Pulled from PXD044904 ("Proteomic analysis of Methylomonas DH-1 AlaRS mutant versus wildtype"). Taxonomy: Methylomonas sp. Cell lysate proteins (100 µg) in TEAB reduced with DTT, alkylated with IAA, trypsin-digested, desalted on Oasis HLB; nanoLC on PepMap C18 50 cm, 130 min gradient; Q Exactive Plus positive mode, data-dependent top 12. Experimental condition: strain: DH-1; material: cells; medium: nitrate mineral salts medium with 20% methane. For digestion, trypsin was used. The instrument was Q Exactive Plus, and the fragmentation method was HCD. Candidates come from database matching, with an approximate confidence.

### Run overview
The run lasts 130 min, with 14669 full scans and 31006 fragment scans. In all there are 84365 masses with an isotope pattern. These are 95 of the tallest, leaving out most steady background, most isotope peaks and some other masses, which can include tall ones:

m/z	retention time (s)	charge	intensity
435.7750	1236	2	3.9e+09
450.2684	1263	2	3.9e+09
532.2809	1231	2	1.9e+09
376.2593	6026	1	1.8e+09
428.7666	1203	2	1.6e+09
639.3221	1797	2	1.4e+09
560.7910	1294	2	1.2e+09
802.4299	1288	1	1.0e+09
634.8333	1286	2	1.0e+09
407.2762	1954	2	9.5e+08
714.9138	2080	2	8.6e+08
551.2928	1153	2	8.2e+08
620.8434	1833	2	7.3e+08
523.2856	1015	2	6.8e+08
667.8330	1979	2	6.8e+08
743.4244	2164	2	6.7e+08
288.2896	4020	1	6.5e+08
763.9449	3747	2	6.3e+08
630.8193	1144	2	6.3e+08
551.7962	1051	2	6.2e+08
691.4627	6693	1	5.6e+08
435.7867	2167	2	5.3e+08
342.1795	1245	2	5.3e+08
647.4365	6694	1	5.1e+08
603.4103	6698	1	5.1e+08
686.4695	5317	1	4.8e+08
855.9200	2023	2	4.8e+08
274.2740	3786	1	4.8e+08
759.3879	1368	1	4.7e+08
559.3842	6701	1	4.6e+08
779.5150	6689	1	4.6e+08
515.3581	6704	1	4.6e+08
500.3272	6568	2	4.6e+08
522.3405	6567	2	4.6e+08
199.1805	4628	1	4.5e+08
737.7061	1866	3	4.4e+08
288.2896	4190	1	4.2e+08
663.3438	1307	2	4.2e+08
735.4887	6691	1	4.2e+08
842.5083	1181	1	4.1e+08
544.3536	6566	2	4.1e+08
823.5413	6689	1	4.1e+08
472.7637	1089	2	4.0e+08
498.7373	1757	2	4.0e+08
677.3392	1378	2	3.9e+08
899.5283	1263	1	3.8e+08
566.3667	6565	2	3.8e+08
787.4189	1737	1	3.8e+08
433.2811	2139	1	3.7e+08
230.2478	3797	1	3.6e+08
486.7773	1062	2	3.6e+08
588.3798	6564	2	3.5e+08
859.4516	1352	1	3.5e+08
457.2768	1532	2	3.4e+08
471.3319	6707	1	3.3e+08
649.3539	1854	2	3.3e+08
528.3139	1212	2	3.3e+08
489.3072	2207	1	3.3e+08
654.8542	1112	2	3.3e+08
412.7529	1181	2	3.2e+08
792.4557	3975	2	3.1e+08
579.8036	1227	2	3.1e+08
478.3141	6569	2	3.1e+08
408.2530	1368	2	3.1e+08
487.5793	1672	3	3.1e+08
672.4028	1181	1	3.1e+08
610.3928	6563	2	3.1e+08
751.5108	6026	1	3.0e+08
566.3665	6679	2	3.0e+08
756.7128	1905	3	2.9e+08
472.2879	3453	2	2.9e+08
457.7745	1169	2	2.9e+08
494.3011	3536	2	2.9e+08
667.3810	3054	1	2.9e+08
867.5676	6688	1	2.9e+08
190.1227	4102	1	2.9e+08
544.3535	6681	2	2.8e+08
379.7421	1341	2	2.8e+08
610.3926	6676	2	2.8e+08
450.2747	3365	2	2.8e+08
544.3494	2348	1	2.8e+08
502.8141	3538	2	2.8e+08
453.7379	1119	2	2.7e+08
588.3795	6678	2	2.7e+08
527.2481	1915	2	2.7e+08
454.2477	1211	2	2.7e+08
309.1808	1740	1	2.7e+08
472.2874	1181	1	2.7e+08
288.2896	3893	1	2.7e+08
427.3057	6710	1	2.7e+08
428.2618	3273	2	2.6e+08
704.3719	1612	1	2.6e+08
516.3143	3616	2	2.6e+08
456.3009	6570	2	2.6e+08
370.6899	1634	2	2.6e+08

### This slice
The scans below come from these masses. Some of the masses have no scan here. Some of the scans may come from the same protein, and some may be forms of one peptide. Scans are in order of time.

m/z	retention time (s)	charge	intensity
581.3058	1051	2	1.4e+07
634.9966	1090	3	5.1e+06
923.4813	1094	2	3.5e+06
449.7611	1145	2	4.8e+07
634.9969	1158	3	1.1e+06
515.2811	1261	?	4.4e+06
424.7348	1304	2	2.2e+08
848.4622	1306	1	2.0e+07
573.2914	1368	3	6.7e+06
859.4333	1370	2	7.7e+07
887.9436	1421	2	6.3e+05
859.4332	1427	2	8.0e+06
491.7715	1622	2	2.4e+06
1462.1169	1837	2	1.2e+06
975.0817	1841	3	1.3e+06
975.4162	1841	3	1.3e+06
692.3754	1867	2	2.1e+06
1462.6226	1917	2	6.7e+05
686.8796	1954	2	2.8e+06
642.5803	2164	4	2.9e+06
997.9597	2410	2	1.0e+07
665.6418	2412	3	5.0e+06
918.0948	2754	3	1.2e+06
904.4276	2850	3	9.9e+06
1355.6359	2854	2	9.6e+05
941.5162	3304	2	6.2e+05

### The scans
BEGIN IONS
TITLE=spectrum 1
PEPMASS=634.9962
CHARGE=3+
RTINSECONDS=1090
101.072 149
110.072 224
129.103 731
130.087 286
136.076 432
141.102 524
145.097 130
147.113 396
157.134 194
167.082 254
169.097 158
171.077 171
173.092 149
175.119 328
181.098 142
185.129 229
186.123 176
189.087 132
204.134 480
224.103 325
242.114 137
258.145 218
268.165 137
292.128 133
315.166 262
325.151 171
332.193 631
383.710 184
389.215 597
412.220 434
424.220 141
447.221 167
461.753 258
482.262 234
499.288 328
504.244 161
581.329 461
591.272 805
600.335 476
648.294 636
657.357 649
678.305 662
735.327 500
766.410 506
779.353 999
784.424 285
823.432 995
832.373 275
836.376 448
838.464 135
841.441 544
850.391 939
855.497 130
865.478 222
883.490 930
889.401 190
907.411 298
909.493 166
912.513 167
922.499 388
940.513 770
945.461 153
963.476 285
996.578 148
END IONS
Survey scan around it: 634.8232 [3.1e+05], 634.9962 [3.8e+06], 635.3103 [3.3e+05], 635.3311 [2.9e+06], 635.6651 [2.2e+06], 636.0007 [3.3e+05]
Interpretation: [Carbamidomethyl]-KEAITGPSVIATSGSDGQK
Confidence in the match: 90%
Peak annotations: 147.11 is y(1), 332.19 is y(3), 447.22 is y(4), 591.27 is y(6), 678.31 is y(7), 779.35 is y(8), 850.39 is y(9), 963.48 is y(10), 186.12 is b(1), 315.17 is b(2), 499.29 is b(4), 600.34 is b(5), 657.36 is b(6), 841.44 is b(8), 940.51 is b(9), 129.10 is y(1)-H2O, 130.09 is y(1)-NH3, 258.15 is y(2)-NH3, 832.37 is y(9)-H2O, 945.46 is y(10)-H2O, 482.26 is b(4)-NH3, 823.43 is b(8)-H2O, 412.22 is b(8)-H2O++, 922.50 is b(9)-H2O, 461.75 is b(9)-H2O++, 912.51 is a(9), 145.10 is internal AT-CO, 157.13 is internal AI-CO, 171.08 is internal TS-H2O, 173.09 is internal AT, 185.13 is internal AI, 189.09 is internal TS, 224.10 is internal GPS-H2O, 242.11 is internal GPS, 101.07 is imm(Q)

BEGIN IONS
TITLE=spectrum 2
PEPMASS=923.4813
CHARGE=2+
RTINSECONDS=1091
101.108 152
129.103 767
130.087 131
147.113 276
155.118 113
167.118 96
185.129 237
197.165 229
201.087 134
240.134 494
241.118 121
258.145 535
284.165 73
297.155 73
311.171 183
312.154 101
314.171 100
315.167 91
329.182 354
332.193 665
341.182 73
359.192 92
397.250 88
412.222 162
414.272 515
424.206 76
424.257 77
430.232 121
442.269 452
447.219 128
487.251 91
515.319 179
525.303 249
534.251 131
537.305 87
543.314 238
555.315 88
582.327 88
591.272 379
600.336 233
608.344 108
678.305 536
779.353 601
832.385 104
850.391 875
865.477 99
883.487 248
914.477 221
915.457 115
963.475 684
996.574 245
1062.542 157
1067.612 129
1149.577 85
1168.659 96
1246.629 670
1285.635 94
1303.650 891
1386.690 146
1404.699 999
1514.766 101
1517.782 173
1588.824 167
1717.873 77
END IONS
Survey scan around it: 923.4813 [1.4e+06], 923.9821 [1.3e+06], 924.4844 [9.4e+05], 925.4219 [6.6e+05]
Compared with scan 1, this peptide measures about 57.02 Da lighter. Shared peaks include that scan's y(1), y(3), y(4), y(6), y(7), y(8), y(9) and y(10). Shifted by that mass: that scan's b(2) to 258.15, b(4) to 442.27, b(5) to 543.31, b(6) to 600.34, b(9) to 883.49.
Interpretation: KEAITGPSVIATSGSDGQK
Confidence in the match: 99%
Peak annotations: 147.11 is y(1), 332.19 is y(3), 447.22 is y(4), 534.25 is y(5), 591.27 is y(6), 678.31 is y(7), 779.35 is y(8), 850.39 is y(9), 963.48 is y(10), 1062.54 is y(11), 1149.58 is y(12), 1246.63 is y(13), 1303.65 is y(14), 1404.70 is y(15), 1517.78 is y(16), 1588.82 is y(17), 1717.87 is y(18), 258.15 is b(2), 329.18 is b(3), 442.27 is b(4), 543.31 is b(5), 600.34 is b(6), 883.49 is b(9), 996.57 is b(10), 1067.61 is b(11), 1168.66 is b(12), 1514.77 is b(16), 129.10 is y(1)-H2O, 130.09 is y(1)-NH3, 315.17 is y(3)-NH3, 832.39 is y(9)-H2O, 1285.64 is y(14)-H2O, 1386.69 is y(15)-H2O, 240.13 is b(2)-H2O, 241.12 is b(2)-NH3, 311.17 is b(3)-H2O, 312.15 is b(3)-NH3, 424.26 is b(4)-H2O, 525.30 is b(5)-H2O, 582.33 is b(6)-H2O, 865.48 is b(9)-H2O, 101.11 is a(1), 414.27 is a(4), 515.32 is a(5), 914.48 is precursor-H2O++, 185.13 is internal AI, 201.09 is internal EA, 314.17 is internal EAI, 341.18 is internal GPSV

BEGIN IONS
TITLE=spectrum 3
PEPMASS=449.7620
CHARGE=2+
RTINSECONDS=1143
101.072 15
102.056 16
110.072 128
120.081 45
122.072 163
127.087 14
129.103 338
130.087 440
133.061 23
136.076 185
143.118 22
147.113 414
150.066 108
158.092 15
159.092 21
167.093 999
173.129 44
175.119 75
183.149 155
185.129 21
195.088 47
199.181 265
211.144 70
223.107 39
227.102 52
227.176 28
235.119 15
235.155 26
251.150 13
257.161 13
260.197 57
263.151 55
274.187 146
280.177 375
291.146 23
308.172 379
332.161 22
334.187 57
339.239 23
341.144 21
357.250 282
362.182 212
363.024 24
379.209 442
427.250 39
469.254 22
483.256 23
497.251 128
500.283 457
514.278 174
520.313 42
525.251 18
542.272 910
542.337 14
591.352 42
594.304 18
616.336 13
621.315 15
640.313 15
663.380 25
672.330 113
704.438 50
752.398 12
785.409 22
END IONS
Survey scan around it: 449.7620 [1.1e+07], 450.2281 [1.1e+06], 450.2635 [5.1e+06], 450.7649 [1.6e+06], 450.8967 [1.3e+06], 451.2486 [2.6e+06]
Interpretation: [Carbamidomethyl]-HLAYPIK
Confidence in the match: 80%
Close rivals: H[Carbamidomethyl]LAYPIK, 10%
Too few site-determining ions to place the modification firmly.
Peak annotations, taking the likeliest candidate: 147.11 is y(1), 260.20 is y(2), 357.25 is y(3), 520.31 is y(4), 591.35 is y(5), 704.44 is y(6), 195.09 is b(1), 308.17 is b(2), 379.21 is b(3), 542.27 is b(4), 129.10 is y(1)-H2O, 130.09 is y(1)-NH3, 339.24 is y(3)-H2O, 621.32 is b(5)-H2O, 167.09 is a(1), 280.18 is a(2), 514.28 is a(4), 183.15 is internal PI-CO, 185.13 is internal LA, 211.14 is internal PI, 332.16 is internal AYP, 110.07 is imm(H), 136.08 is imm(Y)

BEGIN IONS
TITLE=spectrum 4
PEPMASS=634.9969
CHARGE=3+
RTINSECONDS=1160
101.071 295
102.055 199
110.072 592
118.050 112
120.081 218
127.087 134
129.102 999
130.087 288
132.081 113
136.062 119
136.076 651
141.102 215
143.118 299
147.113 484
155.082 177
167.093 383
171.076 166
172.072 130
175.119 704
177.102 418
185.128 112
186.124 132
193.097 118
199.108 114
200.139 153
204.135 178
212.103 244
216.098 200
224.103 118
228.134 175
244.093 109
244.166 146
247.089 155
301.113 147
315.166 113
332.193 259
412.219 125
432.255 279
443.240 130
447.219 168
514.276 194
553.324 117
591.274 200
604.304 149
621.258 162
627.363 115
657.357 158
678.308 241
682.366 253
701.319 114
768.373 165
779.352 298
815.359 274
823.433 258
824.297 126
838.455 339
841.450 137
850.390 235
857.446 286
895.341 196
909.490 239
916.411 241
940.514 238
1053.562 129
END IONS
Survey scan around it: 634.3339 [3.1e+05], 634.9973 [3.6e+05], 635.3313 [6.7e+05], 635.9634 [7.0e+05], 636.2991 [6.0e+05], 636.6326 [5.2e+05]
Same precursor as scan 1. Recurring here: scan 1's b(9), y(1), y(3), y(4), y(6), y(7), y(8) and y(9).
Interpretation: [Carbamidomethyl]-KEAITGPSVIATSGSDGQK
Confidence in the match: 55%
Close rivals: K[Carbamidomethyl]EAITGPSVIATSGSDGQK, 10%; KE[Carbamidomethyl]AITGPSVIATSGSDGQK, 10%; other, 25%
Too few site-determining ions to place the modification firmly.
Peak annotations, taking the likeliest candidate: 147.11 is y(1), 332.19 is y(3), 447.22 is y(4), 591.27 is y(6), 678.31 is y(7), 779.35 is y(8), 850.39 is y(9), 186.12 is b(1), 315.17 is b(2), 657.36 is b(6), 841.45 is b(8), 940.51 is b(9), 129.10 is y(1)-H2O, 130.09 is y(1)-NH3, 823.43 is b(8)-H2O, 412.22 is b(8)-H2O++, 301.11 is internal DGQ, 101.07 is imm(Q), 102.06 is imm(E)

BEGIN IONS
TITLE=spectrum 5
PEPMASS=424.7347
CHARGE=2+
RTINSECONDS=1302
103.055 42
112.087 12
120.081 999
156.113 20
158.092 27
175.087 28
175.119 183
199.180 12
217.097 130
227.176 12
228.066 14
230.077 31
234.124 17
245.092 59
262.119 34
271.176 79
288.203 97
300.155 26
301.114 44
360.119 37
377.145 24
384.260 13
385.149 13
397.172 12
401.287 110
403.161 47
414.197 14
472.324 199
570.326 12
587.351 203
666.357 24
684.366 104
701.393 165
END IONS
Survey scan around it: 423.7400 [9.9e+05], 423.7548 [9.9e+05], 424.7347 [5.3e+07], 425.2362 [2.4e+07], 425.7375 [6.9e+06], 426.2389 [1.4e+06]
Interpretation: FNDAILR
Confidence in the match: 99%
Peak annotations: 175.12 is y(1), 288.20 is y(2), 401.29 is y(3), 472.32 is y(4), 587.35 is y(5), 701.39 is y(6), 262.12 is b(2), 377.15 is b(3), 158.09 is y(1)-NH3, 271.18 is y(2)-NH3, 384.26 is y(3)-NH3, 570.33 is y(5)-NH3, 684.37 is y(6)-NH3, 245.09 is b(2)-NH3, 360.12 is b(3)-NH3, 234.12 is a(2), 199.18 is internal IL-CO, 227.18 is internal IL, 230.08 is internal ND, 300.16 is internal DAI, 301.11 is internal NDA, 414.20 is internal NDAI, 112.09 is imm(R-NH3), 120.08 is imm(F)

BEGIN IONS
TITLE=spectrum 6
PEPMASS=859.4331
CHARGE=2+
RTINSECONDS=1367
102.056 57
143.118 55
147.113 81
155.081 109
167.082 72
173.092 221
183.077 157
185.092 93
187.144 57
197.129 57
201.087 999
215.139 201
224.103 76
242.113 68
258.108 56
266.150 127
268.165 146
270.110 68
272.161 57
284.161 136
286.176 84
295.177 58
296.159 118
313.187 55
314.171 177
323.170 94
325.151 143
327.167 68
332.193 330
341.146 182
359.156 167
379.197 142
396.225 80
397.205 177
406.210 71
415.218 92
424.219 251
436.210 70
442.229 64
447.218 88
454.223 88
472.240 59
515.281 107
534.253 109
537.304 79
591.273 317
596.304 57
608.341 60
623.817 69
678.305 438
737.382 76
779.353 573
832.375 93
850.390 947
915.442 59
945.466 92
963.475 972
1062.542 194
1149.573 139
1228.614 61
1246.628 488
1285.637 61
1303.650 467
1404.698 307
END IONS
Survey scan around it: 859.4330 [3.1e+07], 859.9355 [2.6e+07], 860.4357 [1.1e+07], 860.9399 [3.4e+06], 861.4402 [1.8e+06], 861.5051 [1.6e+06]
Relative to scan 2, this peptide measures about 128.10 Da lighter. The peaks in common include that scan's y(8), y(9), y(10), y(11), y(12), y(13), y(14) and y(15). Shifted by that mass: scan 2's b(3) to 201.09 (b(2) here), b(4) to 314.17 (b(3) here), b(5) to 415.22 (b(4) here), b(6) to 472.24 (b(5) here).
Interpretation: EAITGPSVIATSGSDGQK
Confidence in the match: 99%
Peak annotations: 147.11 is y(1), 332.19 is y(3), 447.22 is y(4), 534.25 is y(5), 591.27 is y(6), 678.31 is y(7), 779.35 is y(8), 850.39 is y(9), 963.48 is y(10), 1062.54 is y(11), 1149.57 is y(12), 1246.63 is y(13), 623.82 is y(13)++, 1303.65 is y(14), 1404.70 is y(15), 201.09 is b(2), 314.17 is b(3), 415.22 is b(4), 472.24 is b(5), 832.38 is y(9)-H2O, 945.47 is y(10)-H2O, 1228.61 is y(13)-H2O, 1285.64 is y(14)-H2O, 183.08 is b(2)-H2O, 296.16 is b(3)-H2O, 397.21 is b(4)-H2O, 737.38 is b(8)-H2O, 102.06 is a(1), 173.09 is a(2), 286.18 is a(3), 155.08 is internal GP, 167.08 is internal PS-H2O, 185.09 is internal PS, 187.14 is internal IT-CO, 197.13 is internal IT-H2O, 215.14 is internal IT, 224.10 is internal GPS-H2O, 242.11 is internal GPS, 266.15 is internal PSV-H2O, 272.16 is internal ITG, 284.16 is internal PSV

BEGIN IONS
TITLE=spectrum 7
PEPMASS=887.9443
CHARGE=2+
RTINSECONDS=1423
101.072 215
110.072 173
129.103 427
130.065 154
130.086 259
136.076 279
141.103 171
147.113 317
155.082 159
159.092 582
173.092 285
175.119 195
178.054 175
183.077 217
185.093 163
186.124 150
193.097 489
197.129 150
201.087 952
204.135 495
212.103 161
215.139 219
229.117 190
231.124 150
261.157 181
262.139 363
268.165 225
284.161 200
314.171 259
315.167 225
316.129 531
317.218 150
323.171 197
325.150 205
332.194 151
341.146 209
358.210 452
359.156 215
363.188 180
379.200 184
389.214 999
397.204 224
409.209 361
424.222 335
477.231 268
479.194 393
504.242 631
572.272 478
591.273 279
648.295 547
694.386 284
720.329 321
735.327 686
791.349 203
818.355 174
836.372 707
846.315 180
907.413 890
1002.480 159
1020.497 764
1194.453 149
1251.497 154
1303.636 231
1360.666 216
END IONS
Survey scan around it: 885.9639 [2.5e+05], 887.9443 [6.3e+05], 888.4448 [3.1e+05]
Interpretation: EAITGPSVIATSGSD[Carbamidomethyl]GQK
Confidence in the match: 35%
Close rivals: EAITGPSVIATSGSDGQK[Carbamidomethyl], 25%; other, 40%
Too few site-determining ions to place the modification firmly.
Peak annotations, taking the likeliest candidate: 147.11 is y(1), 332.19 is y(3), 504.24 is y(4), 591.27 is y(5), 648.30 is y(6), 735.33 is y(7), 836.37 is y(8), 907.41 is y(9), 1020.50 is y(10), 1360.67 is y(14), 201.09 is b(2), 314.17 is b(3), 129.10 is y(1)-H2O, 130.09 is y(1)-NH3, 315.17 is y(3)-NH3, 1002.48 is y(10)-H2O, 183.08 is b(2)-H2O, 397.20 is b(4)-H2O, 173.09 is a(2), 155.08 is internal GP, 185.09 is internal PS, 197.13 is internal IT-H2O, 215.14 is internal IT, 284.16 is internal PSV, 101.07 is imm(Q)

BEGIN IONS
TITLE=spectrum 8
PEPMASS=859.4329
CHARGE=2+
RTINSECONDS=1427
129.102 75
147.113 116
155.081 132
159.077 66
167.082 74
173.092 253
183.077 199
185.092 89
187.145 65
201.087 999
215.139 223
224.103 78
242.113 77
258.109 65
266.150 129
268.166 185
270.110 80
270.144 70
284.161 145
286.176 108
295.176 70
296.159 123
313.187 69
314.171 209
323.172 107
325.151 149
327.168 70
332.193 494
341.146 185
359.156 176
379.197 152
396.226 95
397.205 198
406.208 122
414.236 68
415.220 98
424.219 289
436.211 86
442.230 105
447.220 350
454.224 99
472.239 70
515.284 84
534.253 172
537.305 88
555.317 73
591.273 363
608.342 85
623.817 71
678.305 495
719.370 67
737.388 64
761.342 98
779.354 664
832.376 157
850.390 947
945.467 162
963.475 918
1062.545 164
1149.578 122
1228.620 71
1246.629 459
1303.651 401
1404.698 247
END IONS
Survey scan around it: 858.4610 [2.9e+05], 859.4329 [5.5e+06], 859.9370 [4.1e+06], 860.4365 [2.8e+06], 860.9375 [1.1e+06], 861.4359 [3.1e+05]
The same precursor as scan 6. The peaks in common include that scan's y(9), y(10), y(11), y(12), y(13), y(13)++, y(14) and y(15).
Interpretation: EAITGPSVIATSGSDGQK
Confidence in the match: 99%
Peak annotations: 147.11 is y(1), 332.19 is y(3), 447.22 is y(4), 534.25 is y(5), 591.27 is y(6), 678.31 is y(7), 779.35 is y(8), 850.39 is y(9), 963.48 is y(10), 1062.55 is y(11), 1149.58 is y(12), 1246.63 is y(13), 623.82 is y(13)++, 1303.65 is y(14), 1404.70 is y(15), 201.09 is b(2), 314.17 is b(3), 415.22 is b(4), 472.24 is b(5), 129.10 is y(1)-H2O, 761.34 is y(8)-H2O, 832.38 is y(9)-H2O, 945.47 is y(10)-H2O, 1228.62 is y(13)-H2O, 183.08 is b(2)-H2O, 296.16 is b(3)-H2O, 397.21 is b(4)-H2O, 737.39 is b(8)-H2O, 173.09 is a(2), 286.18 is a(3), 155.08 is internal GP, 159.08 is internal TG, 167.08 is internal PS-H2O, 185.09 is internal PS, 187.15 is internal IT-CO, 215.14 is internal IT, 224.10 is internal GPS-H2O, 242.11 is internal GPS, 266.15 is internal PSV-H2O, 284.16 is internal PSV

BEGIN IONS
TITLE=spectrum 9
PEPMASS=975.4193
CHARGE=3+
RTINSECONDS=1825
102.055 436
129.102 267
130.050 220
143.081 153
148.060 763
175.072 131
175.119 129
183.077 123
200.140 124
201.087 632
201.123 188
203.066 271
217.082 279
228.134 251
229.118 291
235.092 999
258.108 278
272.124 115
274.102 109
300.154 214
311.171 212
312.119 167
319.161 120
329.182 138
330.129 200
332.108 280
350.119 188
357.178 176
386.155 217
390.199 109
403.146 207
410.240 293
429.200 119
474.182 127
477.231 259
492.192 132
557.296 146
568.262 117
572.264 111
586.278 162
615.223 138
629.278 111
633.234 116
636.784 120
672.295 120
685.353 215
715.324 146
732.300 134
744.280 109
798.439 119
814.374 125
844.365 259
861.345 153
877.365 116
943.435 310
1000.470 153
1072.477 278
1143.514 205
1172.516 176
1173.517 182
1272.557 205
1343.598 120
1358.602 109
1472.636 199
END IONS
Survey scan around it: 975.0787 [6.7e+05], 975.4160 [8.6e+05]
Interpretation: AKGEAEEEVEAEAEVETSDEAEVAADSE via the M+1 peak
Confidence in the match: 99%
Peak annotations: 148.06 is y(1), 235.09 is y(2), 350.12 is y(3), 492.19 is y(5), 200.14 is b(2), 586.28 is b(6), 715.32 is b(7), 844.37 is b(8), 943.44 is b(9), 1072.48 is b(10), 1143.51 is b(11), 572.26 is b(11)++, 1272.56 is b(12), 636.78 is b(12)++, 1343.60 is b(13), 672.30 is b(13)++, 1472.64 is b(14), 130.05 is y(1)-H2O, 217.08 is y(2)-H2O, 332.11 is y(3)-H2O, 403.15 is y(4)-H2O, 474.18 is y(5)-H2O, 143.08 is internal AA, 175.07 is internal SD-CO, 183.08 is internal EA-H2O, 201.09 is internal EA, 201.12 is internal EV-CO, 203.07 is internal SD, 229.12 is internal EV, 258.11 is internal GEA, 272.12 is internal AEA, 274.10 is internal ADS, 300.15 is internal VEA, 312.12 is internal EAE-H2O, 330.13 is internal EAE, 357.18 is internal VAAD, 429.20 is internal EVEA, 102.06 is imm(E)

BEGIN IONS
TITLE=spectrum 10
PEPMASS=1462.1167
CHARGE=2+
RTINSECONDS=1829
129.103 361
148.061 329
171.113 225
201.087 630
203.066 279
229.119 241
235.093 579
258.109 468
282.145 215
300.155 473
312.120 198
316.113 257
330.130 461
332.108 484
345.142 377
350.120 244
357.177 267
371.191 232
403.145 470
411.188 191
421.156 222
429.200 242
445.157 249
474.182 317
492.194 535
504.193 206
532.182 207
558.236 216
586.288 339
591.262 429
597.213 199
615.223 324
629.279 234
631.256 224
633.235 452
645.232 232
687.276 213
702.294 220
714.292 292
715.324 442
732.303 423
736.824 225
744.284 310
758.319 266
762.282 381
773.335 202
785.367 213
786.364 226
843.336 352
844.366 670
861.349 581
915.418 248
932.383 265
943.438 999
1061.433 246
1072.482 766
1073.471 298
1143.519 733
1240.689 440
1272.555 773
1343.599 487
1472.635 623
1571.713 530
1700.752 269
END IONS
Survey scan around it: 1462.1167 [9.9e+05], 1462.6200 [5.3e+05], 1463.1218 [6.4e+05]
Interpretation: AKGEAEEEVEAEAEVETSDEAEVAADSE
Confidence in the match: 99%
Peak annotations: 148.06 is y(1), 235.09 is y(2), 350.12 is y(3), 421.16 is y(4), 492.19 is y(5), 591.26 is y(6), 586.29 is b(6), 715.32 is b(7), 844.37 is b(8), 943.44 is b(9), 1072.48 is b(10), 1143.52 is b(11), 1272.56 is b(12), 1343.60 is b(13), 1472.64 is b(14), 736.82 is b(14)++, 1571.71 is b(15), 786.36 is b(15)++, 1700.75 is b(16), 332.11 is y(3)-H2O, 403.15 is y(4)-H2O, 474.18 is y(5)-H2O, 702.29 is y(7)-H2O, 773.34 is y(8)-H2O, 171.11 is internal VA, 201.09 is internal EA, 203.07 is internal SD, 229.12 is internal EV, 258.11 is internal GEA, 282.15 is internal VEA-H2O, 300.16 is internal VEA, 312.12 is internal EAE-H2O, 316.11 is internal DEA, 330.13 is internal EAE, 345.14 is internal AADS, 357.18 is internal VAAD, 371.19 is internal AEVA, 429.20 is internal EVEA, 445.16 is internal DEAE

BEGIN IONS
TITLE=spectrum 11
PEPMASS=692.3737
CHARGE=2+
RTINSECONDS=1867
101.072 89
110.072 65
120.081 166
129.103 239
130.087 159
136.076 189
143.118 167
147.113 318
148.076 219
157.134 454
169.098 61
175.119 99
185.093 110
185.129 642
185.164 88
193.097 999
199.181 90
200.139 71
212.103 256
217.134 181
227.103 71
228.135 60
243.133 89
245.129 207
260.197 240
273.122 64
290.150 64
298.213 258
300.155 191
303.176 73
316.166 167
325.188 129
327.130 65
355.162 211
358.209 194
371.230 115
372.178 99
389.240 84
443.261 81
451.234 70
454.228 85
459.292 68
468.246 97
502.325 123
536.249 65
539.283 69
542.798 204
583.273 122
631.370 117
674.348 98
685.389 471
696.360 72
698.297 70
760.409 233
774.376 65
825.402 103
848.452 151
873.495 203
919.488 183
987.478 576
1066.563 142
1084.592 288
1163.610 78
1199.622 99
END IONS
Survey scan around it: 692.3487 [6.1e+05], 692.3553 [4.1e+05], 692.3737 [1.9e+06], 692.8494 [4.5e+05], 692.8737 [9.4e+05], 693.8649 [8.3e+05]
Interpretation: LALVPTDELEQR
Confidence in the match: 90%
Peak annotations: 175.12 is y(1), 303.18 is y(2), 674.35 is y(5), 987.48 is y(8), 1199.62 is y(10), 185.13 is b(2), 298.21 is b(3), 157.13 is a(2), 372.18 is internal ELE, 101.07 is imm(Q)

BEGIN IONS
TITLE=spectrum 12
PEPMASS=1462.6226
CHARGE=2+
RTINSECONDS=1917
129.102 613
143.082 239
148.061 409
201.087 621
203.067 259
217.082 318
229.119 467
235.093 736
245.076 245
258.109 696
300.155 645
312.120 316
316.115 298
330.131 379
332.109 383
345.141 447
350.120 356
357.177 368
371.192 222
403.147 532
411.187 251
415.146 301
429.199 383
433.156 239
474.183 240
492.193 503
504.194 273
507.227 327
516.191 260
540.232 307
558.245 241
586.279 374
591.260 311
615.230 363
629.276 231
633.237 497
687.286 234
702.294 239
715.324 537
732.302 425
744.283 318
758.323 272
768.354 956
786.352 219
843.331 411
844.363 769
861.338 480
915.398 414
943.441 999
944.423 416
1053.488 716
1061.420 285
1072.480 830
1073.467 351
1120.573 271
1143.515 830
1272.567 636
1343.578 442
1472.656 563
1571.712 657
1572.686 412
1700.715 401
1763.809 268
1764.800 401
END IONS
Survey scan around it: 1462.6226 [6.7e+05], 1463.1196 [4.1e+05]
Interpretation: AKGEAEEEVEAEAEVETSDEAEVAADSE via the M+1 peak
Confidence in the match: 99%
Peak annotations: 148.06 is y(1), 235.09 is y(2), 350.12 is y(3), 492.19 is y(5), 591.26 is y(6), 586.28 is b(6), 715.32 is b(7), 844.36 is b(8), 943.44 is b(9), 1072.48 is b(10), 1143.52 is b(11), 1272.57 is b(12), 1343.58 is b(13), 1472.66 is b(14), 1571.71 is b(15), 786.35 is b(15)++, 217.08 is y(2)-H2O, 332.11 is y(3)-H2O, 403.15 is y(4)-H2O, 474.18 is y(5)-H2O, 702.29 is y(7)-H2O, 258.11 is internal GEA, 300.16 is internal VEA, 312.12 is internal EAE-H2O, 316.12 is internal DEA, 330.13 is internal EAE, 345.14 is internal AADS, 357.18 is internal VAAD, 371.19 is internal AEVA, 429.20 is internal EVEA, 433.16 is internal ETSD

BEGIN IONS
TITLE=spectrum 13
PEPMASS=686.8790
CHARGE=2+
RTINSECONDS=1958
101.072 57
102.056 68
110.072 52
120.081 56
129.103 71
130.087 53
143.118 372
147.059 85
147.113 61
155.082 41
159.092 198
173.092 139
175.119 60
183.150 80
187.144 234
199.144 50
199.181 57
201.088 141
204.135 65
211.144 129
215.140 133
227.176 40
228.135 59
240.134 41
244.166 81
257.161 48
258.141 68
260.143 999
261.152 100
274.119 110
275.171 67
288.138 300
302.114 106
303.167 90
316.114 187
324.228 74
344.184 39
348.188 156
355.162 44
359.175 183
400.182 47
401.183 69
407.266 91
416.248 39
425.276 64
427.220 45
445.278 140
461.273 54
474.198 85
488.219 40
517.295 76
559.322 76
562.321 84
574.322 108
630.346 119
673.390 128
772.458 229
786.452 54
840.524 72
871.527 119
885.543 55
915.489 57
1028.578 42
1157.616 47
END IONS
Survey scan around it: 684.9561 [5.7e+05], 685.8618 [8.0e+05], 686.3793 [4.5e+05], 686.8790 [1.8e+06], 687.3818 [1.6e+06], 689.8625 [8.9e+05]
Interpretation: TLELENISSPLR via the M+1 peak
Confidence in the match: 90%
Peak annotations: 175.12 is y(1), 559.32 is y(5), 786.45 is y(7), 915.49 is y(8), 1028.58 is y(9), 1157.62 is y(10), 215.14 is b(2), 344.18 is b(3), 187.14 is a(2), 102.06 is imm(E)

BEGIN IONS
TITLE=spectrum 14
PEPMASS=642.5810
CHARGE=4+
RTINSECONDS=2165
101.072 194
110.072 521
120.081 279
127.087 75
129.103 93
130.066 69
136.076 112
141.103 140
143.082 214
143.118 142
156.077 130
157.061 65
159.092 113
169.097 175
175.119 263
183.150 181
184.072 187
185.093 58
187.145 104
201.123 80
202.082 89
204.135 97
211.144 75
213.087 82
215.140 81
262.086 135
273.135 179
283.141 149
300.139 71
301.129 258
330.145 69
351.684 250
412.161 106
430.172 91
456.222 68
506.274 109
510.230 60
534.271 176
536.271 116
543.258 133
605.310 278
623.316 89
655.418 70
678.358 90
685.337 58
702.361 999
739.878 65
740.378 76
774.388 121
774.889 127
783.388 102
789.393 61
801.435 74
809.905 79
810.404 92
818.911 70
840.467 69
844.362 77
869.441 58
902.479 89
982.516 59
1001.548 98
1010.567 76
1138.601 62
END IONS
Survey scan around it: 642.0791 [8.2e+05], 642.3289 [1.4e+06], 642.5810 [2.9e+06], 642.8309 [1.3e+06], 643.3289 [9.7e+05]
Interpretation: HYEIVFLVHPDQSAQVPAMVER via the M+2 peak
Confidence in the match: 99%
Peak annotations: 175.12 is y(1), 534.27 is y(4), 605.31 is y(5), 702.36 is y(6), 351.68 is y(6)++, 801.44 is y(7), 301.13 is b(2), 430.17 is b(3), 543.26 is b(4), 789.39 is b(6), 902.48 is b(7), 1001.55 is b(8), 1138.60 is b(9), 739.88 is b(12)++, 783.39 is b(13)++, 818.91 is b(14)++, 685.34 is y(6)-NH3, 982.52 is y(9)-H2O, 412.16 is b(3)-H2O, 774.39 is b(13)-H2O++, 809.91 is b(14)-H2O++, 810.40 is b(14)-NH3++, 273.14 is a(2), 141.10 is internal PA-CO, 169.10 is internal PA, 185.09 is internal PD-CO, 213.09 is internal PD, 300.14 is internal PAM, 101.07 is imm(Q), 110.07 is imm(H), 120.08 is imm(F), 136.08 is imm(Y), 740.38 is b(12)++ isotope, 774.89 is b(13)-H2O++ isotope

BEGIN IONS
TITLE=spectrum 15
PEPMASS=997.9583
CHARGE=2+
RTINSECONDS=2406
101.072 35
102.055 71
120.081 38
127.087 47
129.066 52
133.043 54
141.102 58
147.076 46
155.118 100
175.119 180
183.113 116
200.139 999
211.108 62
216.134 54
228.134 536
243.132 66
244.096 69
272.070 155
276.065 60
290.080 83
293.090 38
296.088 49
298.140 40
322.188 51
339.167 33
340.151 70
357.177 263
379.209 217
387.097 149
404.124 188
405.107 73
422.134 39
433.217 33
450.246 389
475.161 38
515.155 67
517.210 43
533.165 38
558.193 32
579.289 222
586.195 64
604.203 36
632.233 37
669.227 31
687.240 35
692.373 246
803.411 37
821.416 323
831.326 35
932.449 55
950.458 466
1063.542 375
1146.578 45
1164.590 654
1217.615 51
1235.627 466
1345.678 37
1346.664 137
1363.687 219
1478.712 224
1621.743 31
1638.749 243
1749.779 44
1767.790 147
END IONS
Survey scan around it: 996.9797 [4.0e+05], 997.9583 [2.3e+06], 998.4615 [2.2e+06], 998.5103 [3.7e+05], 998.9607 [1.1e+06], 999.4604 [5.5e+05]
Interpretation: NIEC[Carbamidomethyl]DQATLEELEAGFR
Confidence in the match: 99%
Peak annotations: 175.12 is y(1), 322.19 is y(2), 379.21 is y(3), 450.25 is y(4), 579.29 is y(5), 692.37 is y(6), 821.42 is y(7), 950.46 is y(8), 1063.54 is y(9), 1164.59 is y(10), 1235.63 is y(11), 1363.69 is y(12), 1478.71 is y(13), 1638.75 is y(14), 1767.79 is y(15), 228.13 is b(2), 357.18 is b(3), 517.21 is b(4), 632.23 is b(5), 831.33 is b(7), 433.22 is y(4)-NH3, 803.41 is y(7)-H2O, 932.45 is y(8)-H2O, 1146.58 is y(10)-H2O, 1217.62 is y(11)-H2O, 1345.68 is y(12)-H2O, 1346.66 is y(12)-NH3, 1749.78 is y(15)-H2O, 211.11 is b(2)-NH3, 339.17 is b(3)-H2O, 340.15 is b(3)-NH3, 200.14 is a(2), 129.07 is internal AG, 243.13 is internal IE, 272.07 is internal EC[Carbamidomethyl]-H2O, 276.07 is internal C[Carbamidomethyl]D, 290.08 is internal EC[Carbamidomethyl], 387.10 is internal EC[Carbamidomethyl]D-H2O, 404.12 is internal C[Carbamidomethyl]DQ, 405.11 is internal EC[Carbamidomethyl]D, 475.16 is internal C[Carbamidomethyl]DQA, 533.17 is internal EC[Carbamidomethyl]DQ, 101.07 is imm(Q), 102.06 is imm(E), 120.08 is imm(F), 133.04 is imm(C(cam))

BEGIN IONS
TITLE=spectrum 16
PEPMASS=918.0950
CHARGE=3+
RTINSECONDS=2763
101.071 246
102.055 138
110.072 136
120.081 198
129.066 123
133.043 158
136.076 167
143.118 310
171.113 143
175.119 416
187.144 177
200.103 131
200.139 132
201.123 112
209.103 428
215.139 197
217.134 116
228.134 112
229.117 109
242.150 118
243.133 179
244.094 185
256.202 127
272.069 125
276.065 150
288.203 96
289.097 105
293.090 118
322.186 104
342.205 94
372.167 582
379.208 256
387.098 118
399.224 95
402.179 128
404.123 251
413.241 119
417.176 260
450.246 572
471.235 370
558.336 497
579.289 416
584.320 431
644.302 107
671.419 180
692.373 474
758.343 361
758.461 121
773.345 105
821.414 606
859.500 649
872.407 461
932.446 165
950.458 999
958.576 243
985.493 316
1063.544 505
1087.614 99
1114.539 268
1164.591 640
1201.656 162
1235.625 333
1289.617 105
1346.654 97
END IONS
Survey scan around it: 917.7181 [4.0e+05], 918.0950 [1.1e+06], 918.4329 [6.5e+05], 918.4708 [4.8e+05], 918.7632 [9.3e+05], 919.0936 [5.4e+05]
Interpretation: none found

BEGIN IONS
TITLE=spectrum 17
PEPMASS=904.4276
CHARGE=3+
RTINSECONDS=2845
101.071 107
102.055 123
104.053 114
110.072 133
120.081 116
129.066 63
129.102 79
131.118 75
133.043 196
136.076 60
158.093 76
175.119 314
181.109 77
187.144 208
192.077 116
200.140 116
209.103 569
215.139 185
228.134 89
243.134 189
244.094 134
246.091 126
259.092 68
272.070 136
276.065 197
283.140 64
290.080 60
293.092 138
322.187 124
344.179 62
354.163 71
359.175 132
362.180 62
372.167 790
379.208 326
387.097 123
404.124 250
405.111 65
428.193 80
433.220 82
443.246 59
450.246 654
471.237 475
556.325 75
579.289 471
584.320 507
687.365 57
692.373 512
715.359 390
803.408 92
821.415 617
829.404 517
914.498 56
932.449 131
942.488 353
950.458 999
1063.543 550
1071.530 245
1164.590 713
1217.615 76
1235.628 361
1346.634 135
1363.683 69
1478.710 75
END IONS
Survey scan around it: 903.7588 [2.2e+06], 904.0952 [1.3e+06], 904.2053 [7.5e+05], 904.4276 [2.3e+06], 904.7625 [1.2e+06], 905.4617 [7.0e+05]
Interpretation: AHYVLMNIEC[Carbamidomethyl]DQATLEELEAGFR via the M+2 peak
Confidence in the match: 99%
Peak annotations: 175.12 is y(1), 322.19 is y(2), 379.21 is y(3), 450.25 is y(4), 579.29 is y(5), 692.37 is y(6), 821.42 is y(7), 950.46 is y(8), 1063.54 is y(9), 1164.59 is y(10), 1235.63 is y(11), 1363.68 is y(12), 1478.71 is y(13), 209.10 is b(2), 372.17 is b(3), 471.24 is b(4), 584.32 is b(5), 715.36 is b(6), 829.40 is b(7), 942.49 is b(8), 1071.53 is b(9), 158.09 is y(1)-NH3, 362.18 is y(3)-NH3, 433.22 is y(4)-NH3, 803.41 is y(7)-H2O, 932.45 is y(8)-H2O, 1217.62 is y(11)-H2O, 181.11 is a(2), 556.33 is a(5), 687.37 is a(6), 914.50 is a(8), 129.07 is internal AG, 187.14 is internal TL-CO, 200.14 is internal NI-CO, 215.14 is internal TL, 228.13 is internal NI, 243.13 is internal IE, 244.09 is internal DQ, 246.09 is internal MN, 259.09 is internal EE, 272.07 is internal EC[Carbamidomethyl]-H2O, 276.07 is internal C[Carbamidomethyl]D, 290.08 is internal EC[Carbamidomethyl], 344.18 is internal TLE, 359.18 is internal LMN, 404.12 is internal C[Carbamidomethyl]DQ, 101.07 is imm(Q), 102.06 is imm(E), 104.05 is imm(M), 110.07 is imm(H), 120.08 is imm(F), 133.04 is imm(C(cam)), 136.08 is imm(Y)

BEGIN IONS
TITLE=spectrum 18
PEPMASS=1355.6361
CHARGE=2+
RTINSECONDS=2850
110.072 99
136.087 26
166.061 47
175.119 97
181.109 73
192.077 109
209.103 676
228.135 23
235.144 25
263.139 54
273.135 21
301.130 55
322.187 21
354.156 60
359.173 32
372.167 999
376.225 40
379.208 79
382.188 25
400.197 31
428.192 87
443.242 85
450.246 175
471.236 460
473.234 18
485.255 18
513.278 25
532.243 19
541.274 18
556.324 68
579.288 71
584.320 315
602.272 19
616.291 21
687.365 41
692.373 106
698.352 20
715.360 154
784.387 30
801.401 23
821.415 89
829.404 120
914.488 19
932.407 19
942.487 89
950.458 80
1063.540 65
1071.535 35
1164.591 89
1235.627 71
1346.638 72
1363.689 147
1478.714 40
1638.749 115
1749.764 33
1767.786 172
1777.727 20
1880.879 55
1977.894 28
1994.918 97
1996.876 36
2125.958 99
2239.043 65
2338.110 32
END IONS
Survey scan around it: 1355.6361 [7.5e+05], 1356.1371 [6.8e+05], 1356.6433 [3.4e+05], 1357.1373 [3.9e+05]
Interpretation: AHYVLMNIEC[Carbamidomethyl]DQATLEELEAGFR via the M+1 peak
Confidence in the match: 99%
Peak annotations: 175.12 is y(1), 322.19 is y(2), 379.21 is y(3), 450.25 is y(4), 579.29 is y(5), 692.37 is y(6), 821.42 is y(7), 950.46 is y(8), 1063.54 is y(9), 1164.59 is y(10), 1235.63 is y(11), 1363.69 is y(12), 1478.71 is y(13), 1638.75 is y(14), 1767.79 is y(15), 1880.88 is y(16), 1994.92 is y(17), 2125.96 is y(18), 2239.04 is y(19), 2338.11 is y(20), 209.10 is b(2), 372.17 is b(3), 471.24 is b(4), 584.32 is b(5), 715.36 is b(6), 829.40 is b(7), 942.49 is b(8), 1071.54 is b(9), 1749.76 is y(15)-H2O, 1977.89 is y(17)-NH3, 354.16 is b(3)-H2O, 181.11 is a(2), 443.24 is a(4), 556.32 is a(5), 687.37 is a(6), 914.49 is a(8), 228.14 is internal NI, 235.14 is internal YV-CO, 263.14 is internal YV, 273.14 is internal HY-CO, 301.13 is internal HY, 359.17 is internal LMN, 376.23 is internal YVL, 400.20 is internal HYV, 110.07 is imm(H)

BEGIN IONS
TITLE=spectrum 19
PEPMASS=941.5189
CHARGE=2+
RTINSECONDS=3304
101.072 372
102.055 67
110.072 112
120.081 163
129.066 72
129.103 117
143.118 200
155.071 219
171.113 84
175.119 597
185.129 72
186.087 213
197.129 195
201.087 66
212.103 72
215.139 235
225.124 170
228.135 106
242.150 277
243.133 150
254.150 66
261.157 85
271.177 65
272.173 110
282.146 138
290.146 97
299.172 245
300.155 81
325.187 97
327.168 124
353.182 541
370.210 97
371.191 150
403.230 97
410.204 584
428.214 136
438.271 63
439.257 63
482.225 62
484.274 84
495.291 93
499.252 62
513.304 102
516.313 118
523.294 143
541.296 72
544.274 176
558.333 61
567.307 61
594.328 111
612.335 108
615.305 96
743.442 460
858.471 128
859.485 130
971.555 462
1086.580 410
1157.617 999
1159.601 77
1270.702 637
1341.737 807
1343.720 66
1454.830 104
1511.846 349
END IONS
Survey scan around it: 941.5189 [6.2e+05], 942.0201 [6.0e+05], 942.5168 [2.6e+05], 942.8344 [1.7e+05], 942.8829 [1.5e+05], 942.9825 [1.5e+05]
Interpretation: ELQGLAIADLDNLLLDR
Confidence in the match: 99%
Peak annotations: 175.12 is y(1), 290.15 is y(2), 403.23 is y(3), 516.31 is y(4), 743.44 is y(6), 858.47 is y(7), 971.56 is y(8), 1086.58 is y(9), 1157.62 is y(10), 1270.70 is y(11), 1341.74 is y(12), 1454.83 is y(13), 1511.85 is y(14), 243.13 is b(2), 371.19 is b(3), 428.21 is b(4), 541.30 is b(5), 612.34 is b(6), 225.12 is b(2)-H2O, 353.18 is b(3)-H2O, 410.20 is b(4)-H2O, 594.33 is b(6)-H2O, 102.06 is a(1), 215.14 is a(2), 513.30 is a(5), 143.12 is internal GL-CO, 171.11 is internal GL, 185.13 is internal LA, 186.09 is internal QG, 228.14 is internal NL, 242.15 is internal LQ, 299.17 is internal LQG, 300.16 is internal IAD, 370.21 is internal QGLA, 101.07 is imm(Q)

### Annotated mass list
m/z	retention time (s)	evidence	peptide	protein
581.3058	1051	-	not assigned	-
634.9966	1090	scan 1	[Carbamidomethyl]-KEAITGPSVIATSGSDGQK	rpsF
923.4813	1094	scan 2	KEAITGPSVIATSGSDGQK	rpsF
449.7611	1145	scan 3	[Carbamidomethyl]-HLAYPIK (site uncertain)	rpsF
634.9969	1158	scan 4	[Carbamidomethyl]-KEAITGPSVIATSGSDGQK (uncertain)	rpsF, if the peptide is right
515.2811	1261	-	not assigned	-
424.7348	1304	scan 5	FNDAILR	rpsF
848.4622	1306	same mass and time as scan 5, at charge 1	FNDAILR	rpsF
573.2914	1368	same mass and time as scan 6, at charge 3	EAITGPSVIATSGSDGQK	rpsF
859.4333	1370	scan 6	EAITGPSVIATSGSDGQK	rpsF
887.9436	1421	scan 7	EAITGPSVIATSGSD[Carbamidomethyl]GQK (only a guess)	rpsF, if the peptide is right
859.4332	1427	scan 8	EAITGPSVIATSGSDGQK	rpsF
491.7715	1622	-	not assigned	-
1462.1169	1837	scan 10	AKGEAEEEVEAEAEVETSDEAEVAADSE	rpsF
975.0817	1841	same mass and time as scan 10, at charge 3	AKGEAEEEVEAEAEVETSDEAEVAADSE	rpsF
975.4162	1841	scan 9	AKGEAEEEVEAEAEVETSDEAEVAADSE via the M+1 peak	rpsF
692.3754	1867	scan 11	LALVPTDELEQR	Mechanosensitive ion channel protein MscS (A0A177N501)
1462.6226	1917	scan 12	AKGEAEEEVEAEAEVETSDEAEVAADSE via the M+1 peak	rpsF
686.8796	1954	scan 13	TLELENISSPLR via the M+1 peak	Mechanosensitive ion channel protein MscS (A0A177N501)
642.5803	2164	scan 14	HYEIVFLVHPDQSAQVPAMVER via the M+2 peak	rpsF
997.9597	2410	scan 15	NIEC[Carbamidomethyl]DQATLEELEAGFR	rpsF
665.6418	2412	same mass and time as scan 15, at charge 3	NIEC[Carbamidomethyl]DQATLEELEAGFR	rpsF
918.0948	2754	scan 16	not assigned	-
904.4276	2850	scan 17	AHYVLMNIEC[Carbamidomethyl]DQATLEELEAGFR via the M+2 peak	rpsF
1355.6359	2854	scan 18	AHYVLMNIEC[Carbamidomethyl]DQATLEELEAGFR via the M+1 peak	rpsF
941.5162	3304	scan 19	ELQGLAIADLDNLLLDR	Mechanosensitive ion channel protein MscS (A0A177N501)

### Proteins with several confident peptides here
- Scans 1, 2, 3, 5, 6, 8, 9, 10, 12, 14, 15, 17 and 18: 8 peptides of Small ribosomal subunit protein bS6 (rpsF, A0A291IKR7, Methylomonas koyamae). These scans cover residues 3-24, 46-52, 57-86, 93-111 and 116-143 of its 143 residues. Scans 4 and 7 may belong here too.
- Scans 11, 13 and 19: 3 peptides of Mechanosensitive ion channel protein MscS (A1507_02000, A0A177N501, Methylomonas koyamae). These scans cover residues 117-128, 212-223 and 239-255 of its 1125 residues.